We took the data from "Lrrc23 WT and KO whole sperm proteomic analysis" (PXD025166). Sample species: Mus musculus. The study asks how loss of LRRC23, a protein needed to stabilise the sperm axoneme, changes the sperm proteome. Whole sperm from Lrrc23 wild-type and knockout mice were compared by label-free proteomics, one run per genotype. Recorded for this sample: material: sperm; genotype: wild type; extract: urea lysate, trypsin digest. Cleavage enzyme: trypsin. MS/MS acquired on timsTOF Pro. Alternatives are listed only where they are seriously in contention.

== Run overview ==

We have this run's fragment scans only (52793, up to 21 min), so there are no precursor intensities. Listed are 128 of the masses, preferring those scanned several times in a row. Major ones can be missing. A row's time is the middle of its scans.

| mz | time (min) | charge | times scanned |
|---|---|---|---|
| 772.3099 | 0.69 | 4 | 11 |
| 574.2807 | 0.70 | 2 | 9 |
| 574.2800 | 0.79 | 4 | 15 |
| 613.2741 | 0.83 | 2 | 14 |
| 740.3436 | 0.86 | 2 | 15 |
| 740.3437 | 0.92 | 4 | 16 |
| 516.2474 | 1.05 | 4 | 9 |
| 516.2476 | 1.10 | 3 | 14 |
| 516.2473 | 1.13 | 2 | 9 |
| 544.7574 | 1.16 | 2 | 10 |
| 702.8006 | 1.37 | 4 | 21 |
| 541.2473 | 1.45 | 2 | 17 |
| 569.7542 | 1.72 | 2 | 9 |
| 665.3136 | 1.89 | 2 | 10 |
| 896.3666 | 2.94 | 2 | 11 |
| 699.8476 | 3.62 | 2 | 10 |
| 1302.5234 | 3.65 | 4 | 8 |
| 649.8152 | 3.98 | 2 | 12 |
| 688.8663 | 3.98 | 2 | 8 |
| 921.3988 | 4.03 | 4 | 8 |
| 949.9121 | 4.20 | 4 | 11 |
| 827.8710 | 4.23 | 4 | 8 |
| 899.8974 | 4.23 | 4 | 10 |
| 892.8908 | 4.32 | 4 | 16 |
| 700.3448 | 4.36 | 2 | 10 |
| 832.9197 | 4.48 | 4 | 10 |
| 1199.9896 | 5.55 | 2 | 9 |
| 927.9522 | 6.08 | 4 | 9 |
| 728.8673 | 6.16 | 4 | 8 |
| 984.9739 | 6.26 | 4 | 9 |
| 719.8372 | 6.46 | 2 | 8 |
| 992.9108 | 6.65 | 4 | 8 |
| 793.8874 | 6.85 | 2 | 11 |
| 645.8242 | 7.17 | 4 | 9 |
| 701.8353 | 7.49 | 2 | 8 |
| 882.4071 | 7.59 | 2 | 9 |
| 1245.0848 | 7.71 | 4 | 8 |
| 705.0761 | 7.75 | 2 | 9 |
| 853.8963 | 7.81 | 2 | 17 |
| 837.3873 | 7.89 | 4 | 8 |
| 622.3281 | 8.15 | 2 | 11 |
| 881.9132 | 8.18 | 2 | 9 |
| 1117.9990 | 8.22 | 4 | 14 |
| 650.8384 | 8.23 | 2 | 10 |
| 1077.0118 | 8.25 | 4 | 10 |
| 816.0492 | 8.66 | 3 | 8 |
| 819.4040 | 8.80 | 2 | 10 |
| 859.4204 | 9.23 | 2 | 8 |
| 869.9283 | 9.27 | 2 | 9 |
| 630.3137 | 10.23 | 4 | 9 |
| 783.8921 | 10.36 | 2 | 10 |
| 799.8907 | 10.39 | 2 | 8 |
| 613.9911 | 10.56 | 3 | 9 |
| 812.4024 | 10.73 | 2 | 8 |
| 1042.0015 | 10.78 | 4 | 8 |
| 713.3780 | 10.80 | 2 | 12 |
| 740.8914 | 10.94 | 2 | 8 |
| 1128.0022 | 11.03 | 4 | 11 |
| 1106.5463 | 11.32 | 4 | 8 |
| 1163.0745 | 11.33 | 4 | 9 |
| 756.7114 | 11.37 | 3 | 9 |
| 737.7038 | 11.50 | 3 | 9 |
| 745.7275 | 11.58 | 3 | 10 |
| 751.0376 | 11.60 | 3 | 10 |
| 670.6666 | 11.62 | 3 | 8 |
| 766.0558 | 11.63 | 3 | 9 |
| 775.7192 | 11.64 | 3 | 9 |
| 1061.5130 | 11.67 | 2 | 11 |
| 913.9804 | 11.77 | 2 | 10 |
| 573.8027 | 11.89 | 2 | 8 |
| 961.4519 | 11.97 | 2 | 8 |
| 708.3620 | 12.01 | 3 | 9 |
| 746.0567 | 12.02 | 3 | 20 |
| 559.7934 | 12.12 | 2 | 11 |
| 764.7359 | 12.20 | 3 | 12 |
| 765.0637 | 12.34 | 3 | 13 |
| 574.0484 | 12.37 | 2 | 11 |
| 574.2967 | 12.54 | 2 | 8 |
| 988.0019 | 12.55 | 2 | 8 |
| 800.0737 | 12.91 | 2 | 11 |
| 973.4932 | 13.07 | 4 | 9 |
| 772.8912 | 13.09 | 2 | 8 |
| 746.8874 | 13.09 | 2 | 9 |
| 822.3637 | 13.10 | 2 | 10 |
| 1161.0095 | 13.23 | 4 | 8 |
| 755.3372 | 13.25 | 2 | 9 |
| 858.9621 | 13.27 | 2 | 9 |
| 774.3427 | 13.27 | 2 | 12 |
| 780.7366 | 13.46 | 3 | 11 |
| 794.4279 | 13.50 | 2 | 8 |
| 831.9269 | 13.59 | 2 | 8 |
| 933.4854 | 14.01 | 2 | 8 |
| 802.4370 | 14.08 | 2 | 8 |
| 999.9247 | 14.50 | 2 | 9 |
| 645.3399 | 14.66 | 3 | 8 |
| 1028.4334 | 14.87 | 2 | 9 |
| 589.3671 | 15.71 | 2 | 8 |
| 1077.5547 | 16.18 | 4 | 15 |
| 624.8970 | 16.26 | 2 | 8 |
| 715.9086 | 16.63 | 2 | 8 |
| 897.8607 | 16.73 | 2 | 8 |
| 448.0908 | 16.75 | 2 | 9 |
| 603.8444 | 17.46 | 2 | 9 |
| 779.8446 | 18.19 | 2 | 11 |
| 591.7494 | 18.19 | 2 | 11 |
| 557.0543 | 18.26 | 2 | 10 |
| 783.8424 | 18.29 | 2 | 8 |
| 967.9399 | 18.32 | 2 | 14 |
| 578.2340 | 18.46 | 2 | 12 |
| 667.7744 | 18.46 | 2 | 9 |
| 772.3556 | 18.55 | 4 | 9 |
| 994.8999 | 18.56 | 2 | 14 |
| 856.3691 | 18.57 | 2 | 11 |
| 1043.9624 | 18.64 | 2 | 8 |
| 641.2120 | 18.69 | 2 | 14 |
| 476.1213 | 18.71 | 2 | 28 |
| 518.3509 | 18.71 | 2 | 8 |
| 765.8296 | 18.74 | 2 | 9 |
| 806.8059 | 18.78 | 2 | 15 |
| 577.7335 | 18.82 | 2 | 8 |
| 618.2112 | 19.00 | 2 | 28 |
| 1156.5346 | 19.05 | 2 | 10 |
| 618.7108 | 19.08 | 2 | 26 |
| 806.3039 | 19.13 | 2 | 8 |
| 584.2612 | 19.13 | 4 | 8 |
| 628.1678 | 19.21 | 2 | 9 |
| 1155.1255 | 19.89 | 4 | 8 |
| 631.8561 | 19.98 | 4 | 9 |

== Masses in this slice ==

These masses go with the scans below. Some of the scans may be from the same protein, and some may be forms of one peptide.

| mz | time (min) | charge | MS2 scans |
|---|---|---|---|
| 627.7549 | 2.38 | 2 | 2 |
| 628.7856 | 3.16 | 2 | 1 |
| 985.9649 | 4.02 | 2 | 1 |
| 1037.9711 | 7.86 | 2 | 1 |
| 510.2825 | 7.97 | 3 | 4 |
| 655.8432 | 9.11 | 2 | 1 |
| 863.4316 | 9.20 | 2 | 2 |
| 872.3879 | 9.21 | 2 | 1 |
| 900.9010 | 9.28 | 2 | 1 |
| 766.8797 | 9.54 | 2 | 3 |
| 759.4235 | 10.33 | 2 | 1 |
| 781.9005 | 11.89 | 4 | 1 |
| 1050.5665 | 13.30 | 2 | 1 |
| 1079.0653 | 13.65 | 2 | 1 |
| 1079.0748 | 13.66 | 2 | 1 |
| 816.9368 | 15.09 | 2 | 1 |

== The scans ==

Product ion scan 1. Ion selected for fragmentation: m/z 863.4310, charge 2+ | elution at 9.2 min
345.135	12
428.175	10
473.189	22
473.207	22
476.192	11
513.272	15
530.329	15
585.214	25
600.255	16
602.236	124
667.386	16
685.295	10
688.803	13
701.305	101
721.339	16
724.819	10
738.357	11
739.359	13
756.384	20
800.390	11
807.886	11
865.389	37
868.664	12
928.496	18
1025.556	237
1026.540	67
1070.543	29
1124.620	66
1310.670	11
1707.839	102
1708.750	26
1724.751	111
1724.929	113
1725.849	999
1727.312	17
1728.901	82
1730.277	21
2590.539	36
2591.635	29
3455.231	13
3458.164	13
Hits:
1. [Carbamidomethyl]-ASEAGEVPFNHEILR [moderate, 65%]
2. ASE[Carbamidomethyl]AGEVPFNHEILR [very low, 5%]
Source protein: COP9 signalosome complex subunit 6 (Cops6, O88545), if the peptide is right
Ion assignments (best match): b3 = 345.14, b5 = 473.21, y8 2+ = 513.27, y4 = 530.33, b6 = 602.24, y5 = 667.39, b7 = 701.31, int. PFNHEI = 738.36, y7 = 928.50, y8 = 1025.56, y9 = 1124.62, y11 = 1310.67, p = 1725.85

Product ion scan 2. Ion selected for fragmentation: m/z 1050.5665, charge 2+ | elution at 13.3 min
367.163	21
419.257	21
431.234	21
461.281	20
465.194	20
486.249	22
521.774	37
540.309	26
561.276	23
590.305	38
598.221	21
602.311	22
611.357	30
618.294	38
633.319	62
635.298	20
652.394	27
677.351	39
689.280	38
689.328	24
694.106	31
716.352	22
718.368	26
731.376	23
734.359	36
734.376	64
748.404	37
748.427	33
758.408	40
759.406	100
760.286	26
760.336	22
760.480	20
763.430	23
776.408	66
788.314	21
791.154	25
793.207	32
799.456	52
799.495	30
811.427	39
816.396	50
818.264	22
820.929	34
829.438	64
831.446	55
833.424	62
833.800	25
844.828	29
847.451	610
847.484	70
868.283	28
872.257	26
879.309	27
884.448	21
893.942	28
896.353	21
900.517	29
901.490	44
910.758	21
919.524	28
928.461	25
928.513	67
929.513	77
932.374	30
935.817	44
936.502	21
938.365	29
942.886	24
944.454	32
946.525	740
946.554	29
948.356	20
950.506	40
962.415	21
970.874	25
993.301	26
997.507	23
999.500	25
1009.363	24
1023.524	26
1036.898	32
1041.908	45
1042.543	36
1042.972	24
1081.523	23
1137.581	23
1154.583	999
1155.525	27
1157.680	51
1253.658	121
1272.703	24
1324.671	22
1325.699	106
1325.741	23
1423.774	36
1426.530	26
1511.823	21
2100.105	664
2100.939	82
Hits:
1. LVTFESVAVPLQQGAEQQR [high, 90%]
Source protein: Protein transport protein Sec31A (Sec31a, Q3UPL0)
Ion assignments: y3 = 431.23, b4 = 461.28, int. TFES = 465.19, b6 = 677.35, a7 = 748.43, b7-H2O = 758.41, b7 = 776.41, y15-H2O 2+ = 811.43, y7 = 816.40, b8-H2O = 829.44, b8 = 847.45, y16 2+ = 893.94, b9-H2O = 928.51, b9-H2O isotope = 929.51, y8 = 944.45, b9 = 946.53, y10-NH3 = 1137.58, y10 = 1154.58, y11 = 1253.66, y12 = 1324.67, y13 = 1423.77, p = 2100.11

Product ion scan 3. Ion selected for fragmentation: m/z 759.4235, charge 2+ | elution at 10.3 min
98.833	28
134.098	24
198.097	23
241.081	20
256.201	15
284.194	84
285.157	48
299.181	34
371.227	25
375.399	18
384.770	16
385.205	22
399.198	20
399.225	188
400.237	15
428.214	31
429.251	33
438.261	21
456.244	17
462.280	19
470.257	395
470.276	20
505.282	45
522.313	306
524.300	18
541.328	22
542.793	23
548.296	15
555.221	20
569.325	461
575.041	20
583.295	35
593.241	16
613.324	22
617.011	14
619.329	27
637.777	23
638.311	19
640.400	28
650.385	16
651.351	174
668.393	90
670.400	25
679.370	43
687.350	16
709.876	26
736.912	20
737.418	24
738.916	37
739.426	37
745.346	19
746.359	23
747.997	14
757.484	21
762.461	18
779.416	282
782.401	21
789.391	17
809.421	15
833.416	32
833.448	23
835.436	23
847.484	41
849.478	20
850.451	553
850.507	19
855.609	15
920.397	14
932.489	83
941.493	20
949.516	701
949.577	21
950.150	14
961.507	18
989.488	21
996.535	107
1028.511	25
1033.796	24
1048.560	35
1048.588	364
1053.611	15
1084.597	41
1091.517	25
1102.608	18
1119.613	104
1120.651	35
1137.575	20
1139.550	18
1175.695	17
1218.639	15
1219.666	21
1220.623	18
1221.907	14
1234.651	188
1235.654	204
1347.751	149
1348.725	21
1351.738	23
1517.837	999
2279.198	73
Hits:
1. [Carbamidomethyl]-ILDAVVAQEPLHR [high, 90%]
Source protein: 116 kDa U5 small nuclear ribonucleoprotein component (Eftud2, O08810)
Ion assignments: a2 = 256.20, b2 = 284.19, a3 = 371.23, int. DAVV = 385.21, b3 = 399.23, int. VAQE = 428.21, b4 = 470.26, y4-NH3 = 505.28, y4 = 522.31, a5 = 541.33, b5 = 569.33, a6 = 640.40, b6-H2O = 650.39, y5 = 651.35, b6 = 668.39, b7 = 739.43, y6 = 779.42, y7-NH3 = 833.42, b8-H2O = 849.48, y7 = 850.45, y8-NH3 = 932.49, y8 = 949.52, b9 = 996.54, y9 = 1048.59, y10-NH3 = 1102.61, y10 = 1119.61, y11 = 1234.65, y11 isotope = 1235.65, y12 = 1347.75, p = 1517.84

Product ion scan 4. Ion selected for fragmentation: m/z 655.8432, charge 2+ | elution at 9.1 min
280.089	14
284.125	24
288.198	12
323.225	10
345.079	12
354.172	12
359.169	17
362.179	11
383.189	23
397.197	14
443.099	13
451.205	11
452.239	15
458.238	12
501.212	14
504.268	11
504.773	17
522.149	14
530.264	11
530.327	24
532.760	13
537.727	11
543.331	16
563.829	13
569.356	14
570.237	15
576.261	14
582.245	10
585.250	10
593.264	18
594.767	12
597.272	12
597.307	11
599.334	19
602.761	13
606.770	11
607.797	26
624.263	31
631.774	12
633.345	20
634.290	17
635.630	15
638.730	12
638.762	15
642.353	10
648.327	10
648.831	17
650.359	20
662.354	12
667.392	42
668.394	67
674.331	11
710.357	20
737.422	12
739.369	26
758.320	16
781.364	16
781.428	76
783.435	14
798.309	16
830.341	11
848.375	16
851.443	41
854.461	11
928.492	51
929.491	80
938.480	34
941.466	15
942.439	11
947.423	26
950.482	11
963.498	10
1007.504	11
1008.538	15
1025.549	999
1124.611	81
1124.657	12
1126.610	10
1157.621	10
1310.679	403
Hits:
1. GEVPFNHEILR [very high, 99%]
Source protein: COP9 signalosome complex subunit 6 (Cops6, O88545)
Ion assignments: y2 = 288.20, int. PFN = 359.17, b4 = 383.19, int. VPFN = 458.24, y8-H2O 2+ = 504.27, y8-NH3 2+ = 504.77, b5 = 530.26, y4 = 530.33, y5-NH3 = 650.36, y5 = 667.39, b7 = 781.36, y6 = 781.43, y7 = 928.49, y8-NH3 = 1008.54, y8 = 1025.55, y9 = 1124.61, p = 1310.68

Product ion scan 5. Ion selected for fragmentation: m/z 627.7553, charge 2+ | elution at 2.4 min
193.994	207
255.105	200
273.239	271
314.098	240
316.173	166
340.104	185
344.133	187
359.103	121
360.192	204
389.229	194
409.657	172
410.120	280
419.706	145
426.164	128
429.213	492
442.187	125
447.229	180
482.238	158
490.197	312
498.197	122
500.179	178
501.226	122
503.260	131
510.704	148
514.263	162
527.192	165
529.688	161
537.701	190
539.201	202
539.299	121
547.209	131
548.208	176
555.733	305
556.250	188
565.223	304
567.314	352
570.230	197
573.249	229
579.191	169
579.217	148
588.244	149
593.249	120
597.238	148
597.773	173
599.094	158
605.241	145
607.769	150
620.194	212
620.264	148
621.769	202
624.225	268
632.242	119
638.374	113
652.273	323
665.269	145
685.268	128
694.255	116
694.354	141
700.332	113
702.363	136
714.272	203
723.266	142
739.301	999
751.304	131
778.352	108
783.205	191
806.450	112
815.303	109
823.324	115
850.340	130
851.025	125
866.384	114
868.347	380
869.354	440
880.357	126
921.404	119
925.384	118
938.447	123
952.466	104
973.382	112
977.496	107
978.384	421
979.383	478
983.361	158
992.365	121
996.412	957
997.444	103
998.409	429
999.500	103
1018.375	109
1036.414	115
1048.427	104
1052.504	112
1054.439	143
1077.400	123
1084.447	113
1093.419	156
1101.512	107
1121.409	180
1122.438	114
Hits: no confident match

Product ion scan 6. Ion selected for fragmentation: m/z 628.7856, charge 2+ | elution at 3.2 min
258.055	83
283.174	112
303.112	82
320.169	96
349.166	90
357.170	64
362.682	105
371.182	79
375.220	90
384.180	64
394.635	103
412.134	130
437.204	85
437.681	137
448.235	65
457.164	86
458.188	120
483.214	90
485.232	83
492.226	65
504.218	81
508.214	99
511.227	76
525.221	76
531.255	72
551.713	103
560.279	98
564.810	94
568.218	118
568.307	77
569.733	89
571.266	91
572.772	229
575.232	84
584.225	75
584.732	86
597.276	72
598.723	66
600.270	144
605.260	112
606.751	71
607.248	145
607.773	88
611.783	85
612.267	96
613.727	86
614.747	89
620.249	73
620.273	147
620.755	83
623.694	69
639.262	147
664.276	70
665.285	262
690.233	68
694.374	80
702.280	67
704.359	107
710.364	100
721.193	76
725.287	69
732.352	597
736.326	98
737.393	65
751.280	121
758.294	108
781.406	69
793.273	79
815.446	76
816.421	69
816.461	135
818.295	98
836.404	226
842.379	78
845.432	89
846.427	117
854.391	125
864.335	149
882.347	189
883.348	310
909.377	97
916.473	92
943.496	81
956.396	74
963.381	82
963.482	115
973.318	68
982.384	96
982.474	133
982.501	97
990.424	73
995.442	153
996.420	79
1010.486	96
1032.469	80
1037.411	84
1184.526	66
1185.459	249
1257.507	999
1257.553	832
Hits:
1. NC[Carbamidomethyl]HLNENIDK [very high, 99%]
Source protein: Isopentenyl-diphosphate Delta-isomerase 1 (Idi1, P58044)
Ion assignments: b2-NH3 = 258.06, y3 = 375.22, b3 = 412.13, b4 = 525.22, p-NH3 2+ = 620.27, b5 = 639.26, y6 = 732.35, b6-NH3 = 751.28, y7 = 845.43, b7-H2O = 864.34, b7 = 882.35, y8 = 982.50, b8 = 995.44

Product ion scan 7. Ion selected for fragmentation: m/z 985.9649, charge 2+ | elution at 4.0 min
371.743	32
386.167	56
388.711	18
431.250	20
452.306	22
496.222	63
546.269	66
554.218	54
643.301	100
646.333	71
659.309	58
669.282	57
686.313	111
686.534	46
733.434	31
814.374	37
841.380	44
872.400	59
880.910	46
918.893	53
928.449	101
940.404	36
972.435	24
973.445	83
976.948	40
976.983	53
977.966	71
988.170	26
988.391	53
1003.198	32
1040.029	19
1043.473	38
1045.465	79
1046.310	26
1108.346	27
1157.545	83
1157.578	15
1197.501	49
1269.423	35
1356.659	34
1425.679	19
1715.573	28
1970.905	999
Hits:
1. QQEQTAQGTAPDAVDQQR [high, 90%]
Source protein: Lipopolysaccharide-responsive and beige-like anchor protein (Lrba, Q9ESE1)
Ion assignments: b3 = 386.17, b4-H2O = 496.22, y4 = 546.27, y12 2+ = 643.30, b6-NH3 = 669.28, b6 = 686.31, b7 = 814.37, y8 = 928.45, b9 = 972.44, p-H2O 2+ = 976.95, b10 = 1043.47, y11 = 1157.55, y13 = 1356.66, b14 = 1425.68, p = 1970.91

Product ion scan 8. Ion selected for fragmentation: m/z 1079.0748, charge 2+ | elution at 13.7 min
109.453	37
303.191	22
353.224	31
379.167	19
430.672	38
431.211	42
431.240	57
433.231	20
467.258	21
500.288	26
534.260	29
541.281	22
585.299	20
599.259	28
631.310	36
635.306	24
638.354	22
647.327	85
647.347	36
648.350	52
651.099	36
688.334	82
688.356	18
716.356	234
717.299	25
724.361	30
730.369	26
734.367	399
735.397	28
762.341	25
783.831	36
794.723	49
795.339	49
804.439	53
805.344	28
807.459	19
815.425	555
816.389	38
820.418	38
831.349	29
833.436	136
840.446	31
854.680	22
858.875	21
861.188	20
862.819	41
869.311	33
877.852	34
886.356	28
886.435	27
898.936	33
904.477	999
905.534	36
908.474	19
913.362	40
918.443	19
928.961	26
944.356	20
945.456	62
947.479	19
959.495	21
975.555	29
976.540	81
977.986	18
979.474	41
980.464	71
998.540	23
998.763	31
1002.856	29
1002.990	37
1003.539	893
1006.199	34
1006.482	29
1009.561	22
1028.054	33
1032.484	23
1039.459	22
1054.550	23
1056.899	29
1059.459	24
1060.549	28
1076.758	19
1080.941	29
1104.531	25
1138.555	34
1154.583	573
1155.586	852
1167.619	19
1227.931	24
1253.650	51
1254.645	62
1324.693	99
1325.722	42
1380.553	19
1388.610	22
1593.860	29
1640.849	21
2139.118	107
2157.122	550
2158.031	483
Relative to scan 2, the neutral mass is about 57.02 Da heavier. Shared peaks include that scan's y7, y10, y11 and y12. Shifted by that mass: scan 2's b6 to 734.37, b7 to 833.44, b8 to 904.48, b9 to 1003.54.
Hits:
1. [Carbamidomethyl]-LVTFESVAVPLQQGAEQQR [moderate, 75%]
Source protein: Protein transport protein Sec31A (Sec31a, Q3UPL0), if the peptide is right
Ion assignments: int. PLQQ = 467.26, b4-H2O = 500.29, y5 = 631.31, y6 = 688.33, b6-H2O = 716.36, b6 = 734.37, b7-H2O = 815.43, y7 = 816.39, y15 2+ = 820.42, b7 = 833.44, b8 = 904.48, b9 = 1003.54, y10 = 1154.58, y11 = 1253.65, y11 isotope = 1254.65, y12 = 1324.69, p = 2157.12

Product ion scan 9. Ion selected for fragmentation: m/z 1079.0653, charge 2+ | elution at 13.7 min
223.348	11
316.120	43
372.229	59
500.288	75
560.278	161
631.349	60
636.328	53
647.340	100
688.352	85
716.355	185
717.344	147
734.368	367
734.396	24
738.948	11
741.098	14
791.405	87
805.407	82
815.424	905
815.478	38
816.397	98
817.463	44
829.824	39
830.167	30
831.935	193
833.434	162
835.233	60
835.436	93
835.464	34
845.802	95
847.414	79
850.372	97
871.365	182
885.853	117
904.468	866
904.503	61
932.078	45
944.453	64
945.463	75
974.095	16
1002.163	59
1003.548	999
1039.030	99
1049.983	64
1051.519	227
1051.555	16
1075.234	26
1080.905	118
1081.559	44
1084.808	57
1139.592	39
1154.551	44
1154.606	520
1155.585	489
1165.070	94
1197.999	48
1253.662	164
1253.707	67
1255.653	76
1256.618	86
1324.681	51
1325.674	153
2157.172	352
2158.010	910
Hits:
1. [Carbamidomethyl]-LVTFESVAVPLQQGAEQQR [low, 40%]
Source protein: Protein transport protein Sec31A (Sec31a, Q3UPL0), if the peptide is right
Ion assignments: b4-H2O = 500.29, y4 = 560.28, b5 = 647.34, b6-H2O = 716.36, b6 = 734.37, b7-H2O = 815.42, y7 = 816.40, b7 = 833.43, b8 = 904.47, y8 = 944.45, y8 isotope = 945.46, b9 = 1003.55, y10 = 1154.61, y11 = 1253.66, y12 = 1324.68

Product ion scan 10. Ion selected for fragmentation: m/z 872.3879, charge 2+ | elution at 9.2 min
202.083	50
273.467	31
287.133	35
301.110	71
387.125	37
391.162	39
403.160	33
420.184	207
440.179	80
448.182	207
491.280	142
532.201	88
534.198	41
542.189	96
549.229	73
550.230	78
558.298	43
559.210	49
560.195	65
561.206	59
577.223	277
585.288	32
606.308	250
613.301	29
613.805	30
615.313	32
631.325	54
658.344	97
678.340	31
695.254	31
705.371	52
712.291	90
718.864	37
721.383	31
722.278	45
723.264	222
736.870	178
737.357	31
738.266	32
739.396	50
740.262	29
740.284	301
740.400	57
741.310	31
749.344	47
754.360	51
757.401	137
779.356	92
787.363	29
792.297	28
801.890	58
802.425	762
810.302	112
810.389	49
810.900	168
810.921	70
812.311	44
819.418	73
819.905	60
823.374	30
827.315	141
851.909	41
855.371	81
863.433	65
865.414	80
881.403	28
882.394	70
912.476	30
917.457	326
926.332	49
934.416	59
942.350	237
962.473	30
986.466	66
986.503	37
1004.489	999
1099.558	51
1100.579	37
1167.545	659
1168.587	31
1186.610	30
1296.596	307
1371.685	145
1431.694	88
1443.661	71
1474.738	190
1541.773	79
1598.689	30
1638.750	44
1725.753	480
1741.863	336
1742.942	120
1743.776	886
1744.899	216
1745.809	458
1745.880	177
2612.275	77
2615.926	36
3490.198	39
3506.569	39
Hits:
1. ADNFEYSDPVDGSISK [very high, 99%]
Source protein: Phosphoglucomutase-1 (Pgm1, Q9D0F9)
Ion assignments: b3 = 301.11, int. NFE = 391.16, a4 = 420.18, int. FEY = 440.18, b4 = 448.18, y5 = 491.28, a5 = 549.23, b5-H2O = 559.21, b5-NH3 = 560.20, b5 = 577.22, y6 = 606.31, y7 = 705.37, a6 = 712.29, b6-H2O = 722.28, b6-NH3 = 723.26, b6 = 740.28, y14 2+ = 779.36, y8 = 802.43, b7-NH3 = 810.30, b7 = 827.32, y9 = 917.46, b8 = 942.35, y10-H2O = 986.47, y10 = 1004.49, y11 = 1167.55, y12 = 1296.60, y13 = 1443.66, p = 1743.78

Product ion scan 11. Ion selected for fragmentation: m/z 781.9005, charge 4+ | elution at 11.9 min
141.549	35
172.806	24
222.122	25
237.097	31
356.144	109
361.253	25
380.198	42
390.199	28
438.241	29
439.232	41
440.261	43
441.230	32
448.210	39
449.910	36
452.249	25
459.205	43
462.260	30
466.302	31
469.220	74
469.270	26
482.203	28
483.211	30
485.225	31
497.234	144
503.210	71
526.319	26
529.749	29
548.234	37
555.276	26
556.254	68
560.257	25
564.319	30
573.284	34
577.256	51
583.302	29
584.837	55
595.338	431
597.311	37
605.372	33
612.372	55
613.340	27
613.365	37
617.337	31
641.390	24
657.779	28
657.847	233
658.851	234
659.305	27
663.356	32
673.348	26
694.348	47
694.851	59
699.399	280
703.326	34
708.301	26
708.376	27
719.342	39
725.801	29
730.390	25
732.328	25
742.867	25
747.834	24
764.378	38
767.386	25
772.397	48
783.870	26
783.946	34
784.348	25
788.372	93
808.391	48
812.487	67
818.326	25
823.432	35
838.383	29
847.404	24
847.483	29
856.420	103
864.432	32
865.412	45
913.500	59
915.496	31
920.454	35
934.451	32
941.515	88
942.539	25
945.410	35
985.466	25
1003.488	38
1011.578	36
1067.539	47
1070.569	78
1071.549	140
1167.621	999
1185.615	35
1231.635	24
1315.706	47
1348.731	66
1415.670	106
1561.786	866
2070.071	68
Hits: unidentified

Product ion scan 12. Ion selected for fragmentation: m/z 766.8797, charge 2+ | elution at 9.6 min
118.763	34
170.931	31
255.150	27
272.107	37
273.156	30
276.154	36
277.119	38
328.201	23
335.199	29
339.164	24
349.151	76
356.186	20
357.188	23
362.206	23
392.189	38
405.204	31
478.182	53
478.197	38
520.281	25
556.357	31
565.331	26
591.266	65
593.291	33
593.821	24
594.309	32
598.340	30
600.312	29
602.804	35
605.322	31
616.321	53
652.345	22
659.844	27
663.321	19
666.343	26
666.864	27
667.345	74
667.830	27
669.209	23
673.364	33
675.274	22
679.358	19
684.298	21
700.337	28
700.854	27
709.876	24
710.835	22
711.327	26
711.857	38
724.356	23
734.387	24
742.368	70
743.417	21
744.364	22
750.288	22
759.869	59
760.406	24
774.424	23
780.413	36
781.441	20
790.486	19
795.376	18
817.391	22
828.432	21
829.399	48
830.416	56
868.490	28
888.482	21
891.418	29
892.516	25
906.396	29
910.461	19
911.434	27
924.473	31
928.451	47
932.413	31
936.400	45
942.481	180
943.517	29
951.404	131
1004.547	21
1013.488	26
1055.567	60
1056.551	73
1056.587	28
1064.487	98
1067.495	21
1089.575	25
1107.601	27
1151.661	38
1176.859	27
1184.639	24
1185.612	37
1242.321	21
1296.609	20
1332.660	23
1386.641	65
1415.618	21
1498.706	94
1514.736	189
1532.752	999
Hits:
1. NSFELLSHTVEEK [very high, 99%]
Source protein: COP9 signalosome complex subunit 6 (Cops6, O88545)
Ion assignments: y2 = 276.15, b3 = 349.15, y3 = 405.20, b4 = 478.20, b5 = 591.27, y5 = 605.32, y11 2+ = 666.34, y12-H2O 2+ = 700.85, y12 2+ = 709.88, y6-H2O = 724.36, y6 = 742.37, y7 = 829.40, b8-NH3 = 911.43, y8-H2O = 924.47, b8 = 928.45, y8 = 942.48, y9 = 1055.57, y10 = 1184.64, b12 = 1386.64, p = 1532.75

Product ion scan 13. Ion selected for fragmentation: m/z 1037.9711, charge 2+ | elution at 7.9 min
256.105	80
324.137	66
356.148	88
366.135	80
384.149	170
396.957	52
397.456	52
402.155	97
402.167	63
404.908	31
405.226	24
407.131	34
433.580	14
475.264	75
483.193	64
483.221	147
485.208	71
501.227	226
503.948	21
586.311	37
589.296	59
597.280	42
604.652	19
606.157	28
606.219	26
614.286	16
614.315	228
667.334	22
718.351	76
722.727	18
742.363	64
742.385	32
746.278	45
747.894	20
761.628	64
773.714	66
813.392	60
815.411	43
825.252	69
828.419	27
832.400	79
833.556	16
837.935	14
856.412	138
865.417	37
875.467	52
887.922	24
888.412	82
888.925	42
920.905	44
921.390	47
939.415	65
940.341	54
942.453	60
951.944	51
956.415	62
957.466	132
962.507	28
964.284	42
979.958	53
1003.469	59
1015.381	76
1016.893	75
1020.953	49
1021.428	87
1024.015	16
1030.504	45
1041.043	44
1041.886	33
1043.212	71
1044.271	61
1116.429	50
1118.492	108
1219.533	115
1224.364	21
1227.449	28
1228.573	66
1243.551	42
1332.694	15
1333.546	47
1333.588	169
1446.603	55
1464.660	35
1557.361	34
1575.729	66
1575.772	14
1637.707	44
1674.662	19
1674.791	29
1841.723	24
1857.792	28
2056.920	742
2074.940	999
Hits:
1. [Carbamidomethyl]-DQTVIQNTDGNNNEAWAK [high, 85%]
Source protein: Serotransferrin (TF, Q29443, Bos taurus), a common contaminant
Ion assignments: b3-H2O = 384.15, b3 = 402.17, y4 = 475.26, b4-H2O = 483.22, b4 = 501.23, b5-NH3 = 597.28, b5 = 614.32, y6 = 718.35, b6 = 742.36, a7 = 828.42, y7 = 832.40, b7 = 856.41, y16 2+ = 887.92, y17 2+ = 951.94, b8 = 957.47, y9 = 1003.47, y10 = 1118.49, y11 = 1219.53, b11 = 1243.55, y12 = 1333.59, b16 = 1857.79, p = 2074.94

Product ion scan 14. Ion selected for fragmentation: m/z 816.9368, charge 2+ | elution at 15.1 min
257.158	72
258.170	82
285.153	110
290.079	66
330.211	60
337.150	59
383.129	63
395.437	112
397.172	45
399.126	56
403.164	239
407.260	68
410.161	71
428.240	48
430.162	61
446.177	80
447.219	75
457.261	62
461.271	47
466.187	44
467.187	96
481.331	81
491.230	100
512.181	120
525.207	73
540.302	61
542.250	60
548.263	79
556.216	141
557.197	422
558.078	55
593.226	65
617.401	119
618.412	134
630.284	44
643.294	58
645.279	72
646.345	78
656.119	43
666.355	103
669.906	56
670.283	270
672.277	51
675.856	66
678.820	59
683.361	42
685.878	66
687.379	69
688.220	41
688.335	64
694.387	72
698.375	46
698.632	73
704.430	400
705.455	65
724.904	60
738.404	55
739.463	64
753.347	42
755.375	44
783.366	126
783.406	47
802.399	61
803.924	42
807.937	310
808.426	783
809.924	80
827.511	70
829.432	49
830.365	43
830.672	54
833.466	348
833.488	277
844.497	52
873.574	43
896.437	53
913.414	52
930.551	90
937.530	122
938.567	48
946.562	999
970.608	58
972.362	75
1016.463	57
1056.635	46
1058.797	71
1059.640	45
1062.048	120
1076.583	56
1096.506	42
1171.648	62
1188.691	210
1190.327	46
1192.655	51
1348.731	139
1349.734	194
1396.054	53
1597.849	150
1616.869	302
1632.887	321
Hits:
1. [Carbamidomethyl]-QVC[Carbamidomethyl]EIIESPLFLK [very low, 35%]
Source protein: COP9 signalosome complex subunit 6 (Cops6, O88545), if the peptide is right
Ion assignments: a2 = 257.16, b2 = 285.15, int. C[Carbamidomethyl]E = 290.08, int. C[Carbamidomethyl]EI = 403.16, y3 = 407.26, b4-H2O = 556.22, b4-NH3 = 557.20, y5 = 617.40, y11-NH3 2+ = 666.36, b5-NH3 = 670.28, y6 = 704.43, b6-NH3 = 783.37, p-H2O 2+ = 807.94, p-NH3 2+ = 808.43, y7 = 833.47, y8 = 946.56, b8 = 1016.46, y9 = 1059.64, b9-NH3 = 1096.51, y10-NH3 = 1171.65, y10 = 1188.69, y11 = 1348.73, y11 isotope = 1349.73

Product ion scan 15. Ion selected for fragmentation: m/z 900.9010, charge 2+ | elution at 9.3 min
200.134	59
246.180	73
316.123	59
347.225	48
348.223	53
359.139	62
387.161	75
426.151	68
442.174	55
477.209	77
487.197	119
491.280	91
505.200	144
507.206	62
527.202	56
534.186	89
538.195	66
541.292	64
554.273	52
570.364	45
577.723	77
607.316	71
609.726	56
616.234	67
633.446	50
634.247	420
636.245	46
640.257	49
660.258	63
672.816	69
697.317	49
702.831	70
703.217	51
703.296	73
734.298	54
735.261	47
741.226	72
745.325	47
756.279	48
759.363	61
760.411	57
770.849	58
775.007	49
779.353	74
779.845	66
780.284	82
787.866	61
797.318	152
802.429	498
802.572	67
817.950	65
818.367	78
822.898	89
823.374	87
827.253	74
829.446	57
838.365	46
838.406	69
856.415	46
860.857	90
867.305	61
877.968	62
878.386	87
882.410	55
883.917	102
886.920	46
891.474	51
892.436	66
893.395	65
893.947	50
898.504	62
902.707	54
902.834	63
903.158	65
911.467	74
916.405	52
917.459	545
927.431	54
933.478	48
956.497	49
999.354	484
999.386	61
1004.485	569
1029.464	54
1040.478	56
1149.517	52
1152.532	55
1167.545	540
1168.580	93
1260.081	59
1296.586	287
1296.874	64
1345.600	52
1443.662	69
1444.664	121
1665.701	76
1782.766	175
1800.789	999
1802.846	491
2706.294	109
Relative to scan 10, this peptide measures about 57.03 Da heavier. The peaks in common include scan 10's y5, y8, y9, y10, y11, y12, y13 and y14 2+. Shifted by that mass: scan 10's b4 to 505.20, b5 to 634.25, b6 to 797.32, b8 to 999.35.
Hits:
1. [Carbamidomethyl]-ADNFEYSDPVDGSISK [moderate, 65%]
2. AD[Carbamidomethyl]NFEYSDPVDGSISK [very low, 10%]
Source protein: Phosphoglucomutase-1 (Pgm1, Q9D0F9), if the peptide is right
Ion assignments (best match): y3 = 347.23, a4 = 477.21, b4-H2O = 487.20, y5 = 491.28, b4 = 505.20, b5-H2O = 616.23, b5 = 634.25, y14-NH3 2+ = 770.85, y14 2+ = 779.35, b6-NH3 = 780.28, b6 = 797.32, y8 = 802.43, b7-NH3 = 867.31, y9 = 917.46, b8 = 999.35, y10 = 1004.49, y11 = 1167.55, y12 = 1296.59, y13 = 1443.66, p = 1800.79

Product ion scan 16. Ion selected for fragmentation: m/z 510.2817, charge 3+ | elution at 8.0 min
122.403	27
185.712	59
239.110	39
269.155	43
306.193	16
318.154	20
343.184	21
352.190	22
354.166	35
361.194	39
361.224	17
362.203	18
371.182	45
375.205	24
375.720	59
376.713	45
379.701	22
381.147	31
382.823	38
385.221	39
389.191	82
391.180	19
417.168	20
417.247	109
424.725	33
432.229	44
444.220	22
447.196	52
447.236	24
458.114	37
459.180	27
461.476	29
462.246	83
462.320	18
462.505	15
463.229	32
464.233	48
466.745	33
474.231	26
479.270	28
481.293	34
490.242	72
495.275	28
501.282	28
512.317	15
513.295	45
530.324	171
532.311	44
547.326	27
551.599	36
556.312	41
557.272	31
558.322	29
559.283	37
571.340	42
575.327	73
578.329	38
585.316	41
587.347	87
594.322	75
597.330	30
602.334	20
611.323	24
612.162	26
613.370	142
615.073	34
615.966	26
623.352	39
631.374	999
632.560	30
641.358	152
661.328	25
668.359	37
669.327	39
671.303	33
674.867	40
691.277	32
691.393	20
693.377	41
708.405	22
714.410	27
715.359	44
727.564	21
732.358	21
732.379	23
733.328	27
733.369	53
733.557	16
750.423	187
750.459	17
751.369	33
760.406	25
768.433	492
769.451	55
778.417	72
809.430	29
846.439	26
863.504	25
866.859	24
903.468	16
Hits: not identified

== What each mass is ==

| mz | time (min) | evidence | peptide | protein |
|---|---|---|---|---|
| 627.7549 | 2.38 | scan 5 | no label | - |
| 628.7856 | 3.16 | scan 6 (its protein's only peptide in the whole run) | NC[Carbamidomethyl]HLNENIDK | Idi1 (rests on one peptide) |
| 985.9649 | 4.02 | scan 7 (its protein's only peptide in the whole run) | QQEQTAQGTAPDAVDQQR | Lrba (rests on one peptide) |
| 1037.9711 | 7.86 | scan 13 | [Carbamidomethyl]-DQTVIQNTDGNNNEAWAK | TF of Bos taurus, a contaminant |
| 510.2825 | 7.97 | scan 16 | no label | - |
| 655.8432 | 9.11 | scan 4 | GEVPFNHEILR | Cops6 |
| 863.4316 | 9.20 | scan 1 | [Carbamidomethyl]-ASEAGEVPFNHEILR (uncertain) | Cops6, if the peptide is right |
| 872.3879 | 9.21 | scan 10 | ADNFEYSDPVDGSISK | Pgm1 |
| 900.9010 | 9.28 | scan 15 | [Carbamidomethyl]-ADNFEYSDPVDGSISK (uncertain) | Pgm1, if the peptide is right |
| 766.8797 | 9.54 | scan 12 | NSFELLSHTVEEK | Cops6 |
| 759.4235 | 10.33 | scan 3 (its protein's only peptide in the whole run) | [Carbamidomethyl]-ILDAVVAQEPLHR | Eftud2 (rests on one peptide) |
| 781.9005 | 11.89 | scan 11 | no label | - |
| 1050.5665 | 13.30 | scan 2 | LVTFESVAVPLQQGAEQQR | Sec31a |
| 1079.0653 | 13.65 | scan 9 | [Carbamidomethyl]-LVTFESVAVPLQQGAEQQR (only a guess) | Sec31a, if the peptide is right |
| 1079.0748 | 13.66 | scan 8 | [Carbamidomethyl]-LVTFESVAVPLQQGAEQQR (uncertain) | Sec31a, if the peptide is right |
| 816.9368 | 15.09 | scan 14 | [Carbamidomethyl]-QVC[Carbamidomethyl]EIIESPLFLK (only a guess) | Cops6, if the peptide is right |

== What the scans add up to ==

- Scans 4 and 12: 2 peptides of COP9 signalosome complex subunit 6 (Cops6, O88545). These scans cover residues 82-94 and 245-255 of its 324 residues. Scans 1 and 14 may belong here too.